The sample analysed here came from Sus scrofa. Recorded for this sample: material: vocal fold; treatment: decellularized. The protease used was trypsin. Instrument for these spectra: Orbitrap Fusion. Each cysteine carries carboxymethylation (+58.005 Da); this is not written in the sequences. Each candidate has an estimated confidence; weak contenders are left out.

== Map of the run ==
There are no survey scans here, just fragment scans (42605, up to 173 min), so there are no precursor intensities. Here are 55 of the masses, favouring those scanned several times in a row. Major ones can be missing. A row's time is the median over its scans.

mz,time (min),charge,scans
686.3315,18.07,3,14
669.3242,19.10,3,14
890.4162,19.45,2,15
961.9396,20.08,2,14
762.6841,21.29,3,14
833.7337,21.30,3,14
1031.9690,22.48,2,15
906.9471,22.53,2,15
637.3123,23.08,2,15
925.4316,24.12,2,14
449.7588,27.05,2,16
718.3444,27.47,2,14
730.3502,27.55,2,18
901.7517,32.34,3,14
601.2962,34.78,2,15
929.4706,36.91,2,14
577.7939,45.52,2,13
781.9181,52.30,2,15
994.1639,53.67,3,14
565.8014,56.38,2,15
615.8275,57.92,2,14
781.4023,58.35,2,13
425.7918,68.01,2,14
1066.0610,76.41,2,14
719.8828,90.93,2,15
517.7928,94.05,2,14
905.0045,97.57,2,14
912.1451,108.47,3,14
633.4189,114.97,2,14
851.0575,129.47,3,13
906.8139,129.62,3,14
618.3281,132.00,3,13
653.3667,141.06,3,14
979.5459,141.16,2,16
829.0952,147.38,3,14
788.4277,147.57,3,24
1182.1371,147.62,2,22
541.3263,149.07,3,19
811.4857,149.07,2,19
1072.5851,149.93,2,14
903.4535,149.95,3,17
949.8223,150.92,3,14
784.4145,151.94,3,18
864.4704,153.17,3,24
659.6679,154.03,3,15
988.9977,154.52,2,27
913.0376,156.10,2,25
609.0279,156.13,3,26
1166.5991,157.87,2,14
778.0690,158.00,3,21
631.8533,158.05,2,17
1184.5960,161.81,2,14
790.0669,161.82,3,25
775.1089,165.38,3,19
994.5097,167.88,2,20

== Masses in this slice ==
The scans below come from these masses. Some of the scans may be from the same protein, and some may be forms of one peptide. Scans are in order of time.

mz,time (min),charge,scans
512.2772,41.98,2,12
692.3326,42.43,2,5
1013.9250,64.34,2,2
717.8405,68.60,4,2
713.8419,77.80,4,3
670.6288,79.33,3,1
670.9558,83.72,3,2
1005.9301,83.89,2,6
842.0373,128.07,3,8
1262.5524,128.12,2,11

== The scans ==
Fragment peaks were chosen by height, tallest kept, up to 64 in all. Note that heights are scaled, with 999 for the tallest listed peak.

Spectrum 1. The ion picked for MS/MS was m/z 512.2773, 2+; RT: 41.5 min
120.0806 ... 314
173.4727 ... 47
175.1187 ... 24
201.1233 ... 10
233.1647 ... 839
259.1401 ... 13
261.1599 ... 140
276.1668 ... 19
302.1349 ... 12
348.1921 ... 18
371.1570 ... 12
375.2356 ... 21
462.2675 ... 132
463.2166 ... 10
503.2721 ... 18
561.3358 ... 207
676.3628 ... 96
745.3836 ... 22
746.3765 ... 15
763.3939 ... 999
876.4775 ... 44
Sequence: FISDVSVTR
Reliability: 0.99
Protein: Scavenger receptor cysteine-rich domain-containing protein DMBT1 (DMBT1, Q4A3R3)
Identified fragments: [(120.0806, "imm F"), (175.1187, "y1"), (201.1233, "int. IS"), (233.1647, "a2"), (259.1401, "y2-NH3"), (261.1599, "b2"), (276.1668, "y2"), (302.1349, "int. SDV"), (348.1921, "b3"), (375.2356, "y3"), (462.2675, "y4"), (463.2166, "b4"), (503.2721, "p-H2O++"), (561.3358, "y5"), (676.3628, "y6"), (745.3836, "y7-H2O"), (763.3939, "y7"), (876.4775, "y8")]

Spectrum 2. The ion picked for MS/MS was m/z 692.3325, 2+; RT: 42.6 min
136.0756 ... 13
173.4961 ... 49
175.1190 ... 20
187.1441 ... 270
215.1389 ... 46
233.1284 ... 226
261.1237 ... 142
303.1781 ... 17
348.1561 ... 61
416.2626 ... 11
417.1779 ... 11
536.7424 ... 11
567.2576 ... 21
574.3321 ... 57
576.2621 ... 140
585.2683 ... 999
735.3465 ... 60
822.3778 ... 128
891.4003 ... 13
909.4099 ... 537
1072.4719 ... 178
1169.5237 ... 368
Sequence: TIPYSSCGTIQR
Reliability: 0.99
Protein: Scavenger receptor cysteine-rich domain-containing protein DMBT1 (DMBT1, Q4A3R3)
Identified fragments: [(136.0756, "imm Y"), (175.1190, "y1"), (187.1441, "a2"), (215.1389, "b2"), (233.1284, "int. PY-CO"), (261.1237, "int. PY"), (303.1781, "y2"), (348.1561, "int. PYS"), (416.2626, "y3"), (536.7424, "y9++"), (574.3321, "y5"), (576.2621, "y10-H2O++"), (585.2683, "y10++"), (735.3465, "y6"), (822.3778, "y7"), (891.4003, "y8-H2O"), (909.4099, "y8"), (1072.4719, "y9"), (1169.5237, "y10")]

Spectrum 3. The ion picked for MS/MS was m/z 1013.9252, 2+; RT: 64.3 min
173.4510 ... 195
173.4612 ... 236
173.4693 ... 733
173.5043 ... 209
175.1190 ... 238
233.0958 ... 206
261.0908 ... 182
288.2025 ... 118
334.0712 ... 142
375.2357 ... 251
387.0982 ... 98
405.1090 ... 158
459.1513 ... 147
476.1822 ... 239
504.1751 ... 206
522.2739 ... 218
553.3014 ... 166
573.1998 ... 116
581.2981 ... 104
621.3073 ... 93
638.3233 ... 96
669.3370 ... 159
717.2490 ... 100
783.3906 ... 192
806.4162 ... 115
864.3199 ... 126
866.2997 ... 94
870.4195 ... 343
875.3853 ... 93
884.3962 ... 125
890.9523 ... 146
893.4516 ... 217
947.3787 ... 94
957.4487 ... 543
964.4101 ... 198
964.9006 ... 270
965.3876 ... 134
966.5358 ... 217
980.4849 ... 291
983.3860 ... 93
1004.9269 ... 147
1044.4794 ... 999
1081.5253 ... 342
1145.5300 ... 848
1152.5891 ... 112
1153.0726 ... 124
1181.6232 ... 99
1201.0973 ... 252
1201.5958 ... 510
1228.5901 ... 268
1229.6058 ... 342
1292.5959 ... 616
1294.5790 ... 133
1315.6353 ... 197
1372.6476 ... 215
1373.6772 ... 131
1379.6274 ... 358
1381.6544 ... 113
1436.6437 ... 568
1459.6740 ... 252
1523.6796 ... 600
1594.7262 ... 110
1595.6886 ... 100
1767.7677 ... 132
Sequence: VCN[Deamidated]GASGSFTSSSNFM[Oxidation]SIR
Reliability: 0.95
Protein: Scavenger receptor cysteine-rich domain-containing protein DMBT1 (DMBT1, Q4A3R3)
Identified fragments: [(175.1190, "y1"), (233.0958, "a2"), (261.0908, "b2"), (288.2025, "y2"), (334.0712, "int. CN[Deamidated]G"), (375.2357, "y3"), (405.1090, "int. CN[Deamidated]GA"), (476.1822, "a5"), (504.1751, "b5"), (522.2739, "y4"), (573.1998, "b6-H2O"), (669.3370, "y5"), (717.2490, "b8-H2O"), (783.3906, "y6"), (806.4162, "y7-CH4SO"), (864.3199, "b9-H2O"), (870.4195, "y7"), (875.3853, "y17-NH3++"), (893.4516, "y8-CH4SO"), (957.4487, "y8"), (964.4101, "y18++"), (980.4849, "y9-CH4SO"), (983.3860, "b10"), (1004.9269, "p-H2O++"), (1044.4794, "y9"), (1081.5253, "y10-CH4SO"), (1145.5300, "y10"), (1228.5901, "y11-CH4SO"), (1292.5959, "y11"), (1315.6353, "y12-CH4SO"), (1372.6476, "y13-CH4SO"), (1379.6274, "y12"), (1436.6437, "y13"), (1459.6740, "y14-CH4SO"), (1523.6796, "y14"), (1594.7262, "y15")]

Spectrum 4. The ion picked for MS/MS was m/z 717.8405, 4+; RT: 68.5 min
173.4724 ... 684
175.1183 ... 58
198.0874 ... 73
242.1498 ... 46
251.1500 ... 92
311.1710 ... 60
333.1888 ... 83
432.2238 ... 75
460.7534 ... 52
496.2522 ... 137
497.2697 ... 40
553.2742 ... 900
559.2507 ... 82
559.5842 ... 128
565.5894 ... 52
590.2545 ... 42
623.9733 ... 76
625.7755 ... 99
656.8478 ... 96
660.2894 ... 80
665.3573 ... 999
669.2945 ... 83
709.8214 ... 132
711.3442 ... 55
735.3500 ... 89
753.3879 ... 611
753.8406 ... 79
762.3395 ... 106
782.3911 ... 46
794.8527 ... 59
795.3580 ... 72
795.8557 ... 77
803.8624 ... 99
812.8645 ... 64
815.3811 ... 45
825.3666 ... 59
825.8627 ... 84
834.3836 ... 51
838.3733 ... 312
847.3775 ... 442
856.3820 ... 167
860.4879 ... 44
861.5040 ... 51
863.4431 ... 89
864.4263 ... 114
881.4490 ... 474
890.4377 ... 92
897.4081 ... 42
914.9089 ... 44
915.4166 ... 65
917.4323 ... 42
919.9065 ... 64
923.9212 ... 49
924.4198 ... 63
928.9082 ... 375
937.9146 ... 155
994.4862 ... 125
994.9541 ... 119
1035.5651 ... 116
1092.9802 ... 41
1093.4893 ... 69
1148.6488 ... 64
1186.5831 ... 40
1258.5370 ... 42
Sequence: LHCLQNHM[Oxidation]QASVSTSYLQSLGYSAR
Reliability: 0.99
Protein: Scavenger receptor cysteine-rich domain-containing protein DMBT1 (DMBT1, Q4A3R3)
Identified fragments: [(175.1183, "y1"), (242.1498, "int. LQ"), (251.1500, "b2"), (333.1888, "y3"), (432.2238, "y8-H2O++"), (496.2522, "y4"), (553.2742, "y5"), (590.2545, "b9++"), (625.7755, "b10++"), (660.2894, "b11-H2O++"), (669.2945, "b11++"), (709.8214, "b12-H2O++"), (753.3879, "y7"), (762.3395, "b13++"), (803.8624, "b14-H2O++"), (812.8645, "b14++"), (847.3775, "b15-H2O++"), (856.3820, "b15++"), (863.4431, "y8-H2O"), (864.4263, "y8-NH3"), (881.4490, "y8"), (928.9082, "b16-H2O++"), (937.9146, "b16++"), (1093.4893, "b19-NH3++")]

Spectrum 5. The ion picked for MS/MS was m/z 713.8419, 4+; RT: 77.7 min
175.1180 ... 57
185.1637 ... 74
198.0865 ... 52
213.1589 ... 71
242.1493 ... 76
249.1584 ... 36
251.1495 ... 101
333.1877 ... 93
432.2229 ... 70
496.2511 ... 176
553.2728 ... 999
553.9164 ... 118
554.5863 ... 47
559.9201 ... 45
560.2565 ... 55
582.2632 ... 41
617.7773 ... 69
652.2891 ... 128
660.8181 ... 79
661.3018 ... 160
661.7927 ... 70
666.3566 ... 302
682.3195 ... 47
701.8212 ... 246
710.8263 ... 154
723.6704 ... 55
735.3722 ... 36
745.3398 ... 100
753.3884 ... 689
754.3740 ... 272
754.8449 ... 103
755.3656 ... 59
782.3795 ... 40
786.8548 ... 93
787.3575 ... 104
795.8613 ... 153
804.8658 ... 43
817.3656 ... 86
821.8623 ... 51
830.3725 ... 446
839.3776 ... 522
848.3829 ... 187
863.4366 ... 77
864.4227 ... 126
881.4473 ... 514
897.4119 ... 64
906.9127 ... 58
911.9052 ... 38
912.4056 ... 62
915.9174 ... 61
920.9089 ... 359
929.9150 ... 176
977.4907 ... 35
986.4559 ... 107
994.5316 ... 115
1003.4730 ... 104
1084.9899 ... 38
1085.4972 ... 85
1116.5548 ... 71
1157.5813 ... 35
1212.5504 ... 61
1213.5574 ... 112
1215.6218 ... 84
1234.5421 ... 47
Compared with scan 4, the neutral mass is about 15.99 Da lighter. Shared peaks include that scan's b2, y1, y3, y4, y5, y7 and y8. Moved by the same mass, divided by the ion's charge: that scan's b9++ to 582.2632, b10++ to 617.7773, b14++ to 804.8658, b15++ to 848.3829, b16++ to 929.9150.
Sequence: LHCLQNHMQASVSTSYLQSLGYSAR
Reliability: 0.99
Protein: Scavenger receptor cysteine-rich domain-containing protein DMBT1 (DMBT1, Q4A3R3)
Identified fragments: [(175.1180, "y1"), (242.1493, "int. LQ"), (251.1495, "b2"), (333.1877, "y3"), (432.2229, "y8-H2O++"), (496.2511, "y4"), (553.2728, "y5"), (582.2632, "b9++"), (617.7773, "b10++"), (652.2891, "b11-H2O++"), (666.3566, "y6"), (701.8212, "b12-H2O++"), (710.8263, "b12++"), (735.3722, "y7-H2O"), (745.3398, "b13-H2O++"), (753.3884, "y7"), (795.8613, "b14-H2O++"), (804.8658, "b14++"), (839.3776, "b15-H2O++"), (848.3829, "b15++"), (863.4366, "y8-H2O"), (864.4227, "y8-NH3"), (881.4473, "y8"), (920.9089, "b16-H2O++"), (929.9150, "b16++"), (986.4559, "b17++"), (994.5316, "y9"), (1084.9899, "b19-H2O++"), (1085.4972, "b19-NH3++"), (1234.5421, "b10")]

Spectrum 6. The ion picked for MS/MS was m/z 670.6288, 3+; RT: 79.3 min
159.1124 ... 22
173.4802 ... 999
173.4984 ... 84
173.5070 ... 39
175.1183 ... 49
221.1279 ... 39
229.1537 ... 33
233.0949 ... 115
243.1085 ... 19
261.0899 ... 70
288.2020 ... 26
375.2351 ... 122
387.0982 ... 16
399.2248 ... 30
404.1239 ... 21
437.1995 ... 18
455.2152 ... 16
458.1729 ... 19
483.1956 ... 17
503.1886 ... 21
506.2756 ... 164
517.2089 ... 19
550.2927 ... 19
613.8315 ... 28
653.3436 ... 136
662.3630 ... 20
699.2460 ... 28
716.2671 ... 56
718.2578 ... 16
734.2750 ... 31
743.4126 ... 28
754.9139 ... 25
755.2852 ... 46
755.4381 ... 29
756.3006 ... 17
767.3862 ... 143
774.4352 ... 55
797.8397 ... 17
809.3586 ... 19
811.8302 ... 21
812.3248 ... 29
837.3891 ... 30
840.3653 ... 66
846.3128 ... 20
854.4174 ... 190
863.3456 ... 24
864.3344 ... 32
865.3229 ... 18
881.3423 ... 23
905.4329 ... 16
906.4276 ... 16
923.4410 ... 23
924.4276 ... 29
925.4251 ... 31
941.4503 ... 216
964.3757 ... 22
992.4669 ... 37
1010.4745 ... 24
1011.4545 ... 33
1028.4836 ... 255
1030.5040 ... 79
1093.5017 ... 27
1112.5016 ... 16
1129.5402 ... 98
Compared with scan 3, this peptide measures about 16.97 Da lighter. The peaks in common include scan 3's b2, y1, y2 and y3.
Sequence: VCNGASGSFTSSSNFMSIR
Reliability: 0.99
Protein: Scavenger receptor cysteine-rich domain-containing protein DMBT1 (DMBT1, Q4A3R3)
Identified fragments: [(175.1183, "y1"), (233.0949, "a2"), (243.1085, "int. NGA"), (261.0899, "b2"), (288.2020, "y2"), (375.2351, "y3"), (404.1239, "int. CNGA"), (503.1886, "b5"), (506.2756, "y4"), (653.3436, "y5"), (716.2671, "b8-H2O"), (734.2750, "b8"), (767.3862, "y6"), (837.3891, "y7-NH3"), (854.4174, "y7"), (881.3423, "b9"), (923.4410, "y8-H2O"), (924.4276, "y8-NH3"), (925.4251, "y8-NH3 isotope"), (941.4503, "y8"), (964.3757, "b10-H2O"), (1010.4745, "y9-H2O"), (1011.4545, "y9-NH3"), (1028.4836, "y9"), (1112.5016, "y10-NH3"), (1129.5402, "y10")]

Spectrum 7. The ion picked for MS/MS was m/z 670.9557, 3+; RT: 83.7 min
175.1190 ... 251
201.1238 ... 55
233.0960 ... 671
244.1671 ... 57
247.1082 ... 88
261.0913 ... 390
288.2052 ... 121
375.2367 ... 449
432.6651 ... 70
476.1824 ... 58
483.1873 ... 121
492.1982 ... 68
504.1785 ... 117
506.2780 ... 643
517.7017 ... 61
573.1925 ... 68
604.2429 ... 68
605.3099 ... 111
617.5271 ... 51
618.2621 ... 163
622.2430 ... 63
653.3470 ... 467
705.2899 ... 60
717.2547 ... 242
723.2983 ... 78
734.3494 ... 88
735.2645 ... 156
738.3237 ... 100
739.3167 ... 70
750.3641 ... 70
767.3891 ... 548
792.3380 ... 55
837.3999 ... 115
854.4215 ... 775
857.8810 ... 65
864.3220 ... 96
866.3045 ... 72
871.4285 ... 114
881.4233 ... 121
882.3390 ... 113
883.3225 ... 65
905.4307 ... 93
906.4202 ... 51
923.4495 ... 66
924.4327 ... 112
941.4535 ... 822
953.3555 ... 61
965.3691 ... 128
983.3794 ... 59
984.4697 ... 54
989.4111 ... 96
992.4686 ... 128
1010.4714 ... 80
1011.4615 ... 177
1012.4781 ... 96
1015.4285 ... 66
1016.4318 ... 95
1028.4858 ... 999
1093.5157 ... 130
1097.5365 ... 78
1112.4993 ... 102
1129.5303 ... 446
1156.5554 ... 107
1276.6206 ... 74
Relative to scan 6, the neutral mass is about 0.98 Da heavier. Recurring here: that scan's y3, y4, y5, y6, y7, y8, y9 and y10. Moved by the same mass: that scan's b5 to 504.1785, b8 to 735.2645, b9 to 882.3390.
Sequence: VCN[Deamidated]GASGSFTSSSNFMSIR
Reliability: 0.95
Protein: Scavenger receptor cysteine-rich domain-containing protein DMBT1 (DMBT1, Q4A3R3)
Identified fragments: [(175.1190, "y1"), (201.1238, "int. SI"), (233.0960, "a2"), (261.0913, "b2"), (288.2052, "y2"), (375.2367, "y3"), (476.1824, "a5"), (504.1785, "b5"), (506.2780, "y4"), (653.3470, "y5"), (717.2547, "b8-H2O"), (735.2645, "b8"), (750.3641, "y6-NH3"), (767.3891, "y6"), (837.3999, "y7-NH3"), (854.4215, "y7"), (864.3220, "b9-H2O"), (882.3390, "b9"), (923.4495, "y8-H2O"), (924.4327, "y8-NH3"), (941.4535, "y8"), (965.3691, "b10-H2O"), (983.3794, "b10"), (1010.4714, "y9-H2O"), (1011.4615, "y9-NH3"), (1028.4858, "y9"), (1112.4993, "y10-NH3"), (1129.5303, "y10")]

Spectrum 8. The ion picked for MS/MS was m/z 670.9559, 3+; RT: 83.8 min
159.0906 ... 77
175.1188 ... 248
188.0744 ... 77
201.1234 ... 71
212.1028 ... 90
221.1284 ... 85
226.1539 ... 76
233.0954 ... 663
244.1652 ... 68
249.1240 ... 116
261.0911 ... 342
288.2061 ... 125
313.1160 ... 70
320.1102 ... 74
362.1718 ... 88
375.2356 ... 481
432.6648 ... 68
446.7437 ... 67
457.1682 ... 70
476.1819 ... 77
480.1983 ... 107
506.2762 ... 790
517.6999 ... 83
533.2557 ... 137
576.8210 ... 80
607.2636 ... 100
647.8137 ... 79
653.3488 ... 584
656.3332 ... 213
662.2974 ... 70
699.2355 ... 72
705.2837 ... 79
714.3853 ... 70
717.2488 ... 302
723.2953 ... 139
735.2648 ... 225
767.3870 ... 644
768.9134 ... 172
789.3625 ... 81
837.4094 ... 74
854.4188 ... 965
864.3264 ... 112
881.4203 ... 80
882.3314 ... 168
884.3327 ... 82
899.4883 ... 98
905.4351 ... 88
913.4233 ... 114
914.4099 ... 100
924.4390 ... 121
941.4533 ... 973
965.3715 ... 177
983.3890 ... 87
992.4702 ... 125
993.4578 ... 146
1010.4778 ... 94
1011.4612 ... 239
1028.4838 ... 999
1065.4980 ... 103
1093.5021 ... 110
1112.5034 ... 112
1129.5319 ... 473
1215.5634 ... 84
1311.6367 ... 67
Same precursor as scan 7 and at about the same time. Recurring here: that scan's y3, y4, y5, y6, y7, y8, y9 and y10.
Sequence: VCN[Deamidated]GASGSFTSSSNFMSIR
Reliability: 0.90
Protein: Scavenger receptor cysteine-rich domain-containing protein DMBT1 (DMBT1, Q4A3R3)
Identified fragments: [(175.1188, "y1"), (201.1234, "int. SI"), (221.1284, "int. FT-CO"), (233.0954, "a2"), (249.1240, "int. FT"), (261.0911, "b2"), (288.2061, "y2"), (375.2356, "y3"), (506.2762, "y4"), (653.3488, "y5"), (717.2488, "b8-H2O"), (735.2648, "b8"), (767.3870, "y6"), (854.4188, "y7"), (864.3264, "b9-H2O"), (882.3314, "b9"), (941.4533, "y8"), (965.3715, "b10-H2O"), (1010.4778, "y9-H2O"), (1011.4612, "y9-NH3"), (1028.4838, "y9"), (1112.5034, "y10-NH3"), (1129.5319, "y10")]

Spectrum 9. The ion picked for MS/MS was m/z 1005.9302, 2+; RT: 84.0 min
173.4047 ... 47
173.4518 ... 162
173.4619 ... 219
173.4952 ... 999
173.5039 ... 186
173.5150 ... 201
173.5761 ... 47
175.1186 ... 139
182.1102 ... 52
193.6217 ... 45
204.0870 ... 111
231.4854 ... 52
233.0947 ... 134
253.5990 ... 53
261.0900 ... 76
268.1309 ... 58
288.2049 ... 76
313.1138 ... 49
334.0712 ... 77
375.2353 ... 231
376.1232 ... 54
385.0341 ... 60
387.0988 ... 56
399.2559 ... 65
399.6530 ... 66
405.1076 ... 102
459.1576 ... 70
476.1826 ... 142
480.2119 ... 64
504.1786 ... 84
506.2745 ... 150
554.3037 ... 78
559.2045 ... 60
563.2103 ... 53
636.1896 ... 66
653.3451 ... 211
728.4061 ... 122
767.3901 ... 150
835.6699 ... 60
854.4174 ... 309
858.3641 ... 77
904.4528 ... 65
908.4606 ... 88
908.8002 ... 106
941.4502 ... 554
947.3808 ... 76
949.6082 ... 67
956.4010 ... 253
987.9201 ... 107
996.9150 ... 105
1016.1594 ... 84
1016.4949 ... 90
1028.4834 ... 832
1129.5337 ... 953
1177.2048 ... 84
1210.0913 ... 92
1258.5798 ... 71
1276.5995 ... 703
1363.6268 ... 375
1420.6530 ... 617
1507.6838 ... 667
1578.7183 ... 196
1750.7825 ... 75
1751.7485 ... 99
Same neutral mass as scan 8, at another charge and at about the same time. Recurring here: scan 8's y3, y4, y5, y6, y7, y8, y9 and y10.
Sequence: VCN[Deamidated]GASGSFTSSSNFMSIR
Reliability: 0.99
Protein: Scavenger receptor cysteine-rich domain-containing protein DMBT1 (DMBT1, Q4A3R3)
Identified fragments: [(175.1186, "y1"), (233.0947, "a2"), (261.0900, "b2"), (288.2049, "y2"), (334.0712, "int. CN[Deamidated]G"), (375.2353, "y3"), (376.1232, "b3"), (405.1076, "int. CN[Deamidated]GA"), (476.1826, "a5"), (504.1786, "b5"), (506.2745, "y4"), (653.3451, "y5"), (767.3901, "y6"), (854.4174, "y7"), (941.4502, "y8"), (947.3808, "y18-H2O++"), (956.4010, "y18++"), (996.9150, "p-H2O++"), (1028.4834, "y9"), (1129.5337, "y10"), (1258.5798, "y11-H2O"), (1276.5995, "y11"), (1363.6268, "y12"), (1420.6530, "y13"), (1507.6838, "y14"), (1578.7183, "y15"), (1750.7825, "y17")]

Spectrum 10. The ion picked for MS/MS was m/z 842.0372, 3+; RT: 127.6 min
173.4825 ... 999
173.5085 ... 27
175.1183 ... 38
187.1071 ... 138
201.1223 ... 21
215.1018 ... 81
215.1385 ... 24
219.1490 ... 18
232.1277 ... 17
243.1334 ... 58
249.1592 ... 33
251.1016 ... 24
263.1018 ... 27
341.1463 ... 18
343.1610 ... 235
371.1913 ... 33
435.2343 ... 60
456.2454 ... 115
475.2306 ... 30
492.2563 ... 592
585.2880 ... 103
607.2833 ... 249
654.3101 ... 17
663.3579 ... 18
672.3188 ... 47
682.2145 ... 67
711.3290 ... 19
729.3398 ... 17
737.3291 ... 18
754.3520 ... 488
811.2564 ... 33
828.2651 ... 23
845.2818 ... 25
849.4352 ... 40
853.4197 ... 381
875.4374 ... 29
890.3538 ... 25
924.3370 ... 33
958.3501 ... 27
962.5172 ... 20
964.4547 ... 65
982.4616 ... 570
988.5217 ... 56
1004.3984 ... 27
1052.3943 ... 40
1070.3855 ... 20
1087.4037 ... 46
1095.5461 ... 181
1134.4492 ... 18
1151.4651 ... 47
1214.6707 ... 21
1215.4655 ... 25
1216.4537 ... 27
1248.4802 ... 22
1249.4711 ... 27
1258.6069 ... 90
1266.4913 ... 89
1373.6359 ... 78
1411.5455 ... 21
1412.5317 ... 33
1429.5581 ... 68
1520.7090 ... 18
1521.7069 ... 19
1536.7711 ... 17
Sequence: DVQLESGCNFDYIEVFDGPYR
Reliability: 0.99
Protein: Scavenger receptor cysteine-rich domain-containing protein DMBT1 (DMBT1, Q4A3R3)
Identified fragments: [(175.1183, "y1"), (187.1071, "a2"), (215.1018, "b2"), (215.1385, "int. LE-CO"), (243.1334, "int. LE"), (263.1018, "int. FD"), (343.1610, "b3"), (371.1913, "int. QLE"), (435.2343, "y3"), (456.2454, "b4"), (475.2306, "y4-NH3"), (492.2563, "y4"), (585.2880, "b5"), (607.2833, "y5"), (654.3101, "b6-H2O"), (672.3188, "b6"), (711.3290, "b7-H2O"), (729.3398, "b7"), (737.3291, "y6-NH3"), (754.3520, "y6"), (853.4197, "y7"), (890.3538, "b8"), (964.4547, "y8-H2O"), (982.4616, "y8"), (1004.3984, "b9"), (1095.5461, "y9"), (1134.4492, "b10-NH3"), (1151.4651, "b10"), (1248.4802, "b11-H2O"), (1249.4711, "b11-NH3"), (1258.6069, "y10"), (1266.4913, "b11"), (1373.6359, "y11"), (1411.5455, "b12-H2O"), (1412.5317, "b12-NH3"), (1429.5581, "b12"), (1520.7090, "y12"), (1521.7069, "y12 isotope")]

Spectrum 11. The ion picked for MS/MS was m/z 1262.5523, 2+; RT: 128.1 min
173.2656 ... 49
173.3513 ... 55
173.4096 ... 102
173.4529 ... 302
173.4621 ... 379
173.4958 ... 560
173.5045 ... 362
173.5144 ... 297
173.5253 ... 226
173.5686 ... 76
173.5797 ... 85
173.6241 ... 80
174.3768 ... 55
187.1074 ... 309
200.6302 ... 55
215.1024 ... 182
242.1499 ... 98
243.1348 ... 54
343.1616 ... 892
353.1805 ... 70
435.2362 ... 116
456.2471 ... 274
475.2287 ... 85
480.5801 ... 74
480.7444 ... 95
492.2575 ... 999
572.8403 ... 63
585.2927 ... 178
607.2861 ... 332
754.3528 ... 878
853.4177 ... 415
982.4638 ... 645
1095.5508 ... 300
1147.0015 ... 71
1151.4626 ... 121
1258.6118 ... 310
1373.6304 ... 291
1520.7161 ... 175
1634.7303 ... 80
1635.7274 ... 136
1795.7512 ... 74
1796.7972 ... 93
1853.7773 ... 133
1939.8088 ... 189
Same neutral mass as scan 10, at another charge and at about the same time. Shared peaks include that scan's y5, y6, y7, y8, y9, y10, y11 and y12.
Sequence: DVQLESGCNFDYIEVFDGPYR
Reliability: 0.99
Protein: Scavenger receptor cysteine-rich domain-containing protein DMBT1 (DMBT1, Q4A3R3)
Identified fragments: [(187.1074, "a2"), (215.1024, "b2"), (242.1499, "int. QL"), (243.1348, "int. LE"), (343.1616, "b3"), (435.2362, "y3"), (456.2471, "b4"), (475.2287, "y4-NH3"), (492.2575, "y4"), (585.2927, "b5"), (607.2861, "y5"), (754.3528, "y6"), (853.4177, "y7"), (982.4638, "y8"), (1095.5508, "y9"), (1147.0015, "y19-NH3++"), (1151.4626, "b10"), (1258.6118, "y10"), (1373.6304, "y11"), (1520.7161, "y12"), (1634.7303, "y13"), (1635.7274, "y13 isotope"), (1795.7512, "y14"), (1939.8088, "y16")]

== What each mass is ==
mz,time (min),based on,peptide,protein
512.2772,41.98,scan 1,FISDVSVTR,DMBT1
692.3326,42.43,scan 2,TIPYSSCGTIQR,DMBT1
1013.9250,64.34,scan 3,VCN[Deamidated]GASGSFTSSSNFM[Oxidation]SIR,DMBT1
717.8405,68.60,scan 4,LHCLQNHM[Oxidation]QASVSTSYLQSLGYSAR,DMBT1
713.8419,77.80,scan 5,LHCLQNHMQASVSTSYLQSLGYSAR,DMBT1
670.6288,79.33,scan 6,VCNGASGSFTSSSNFMSIR,DMBT1
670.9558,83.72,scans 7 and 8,VCN[Deamidated]GASGSFTSSSNFMSIR,DMBT1
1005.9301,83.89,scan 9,VCN[Deamidated]GASGSFTSSSNFMSIR,DMBT1
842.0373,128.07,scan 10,DVQLESGCNFDYIEVFDGPYR,DMBT1
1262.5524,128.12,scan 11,DVQLESGCNFDYIEVFDGPYR,DMBT1

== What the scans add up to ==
- Scans 1, 2, 3, 4, 5, 6, 7, 8, 9, 10 and 11: 5 peptides of Scavenger receptor cysteine-rich domain-containing protein DMBT1 (DMBT1, Q4A3R3). These scans cover residues 796-816, 824-851, 869-893 and 918-929 of its 1204 residues.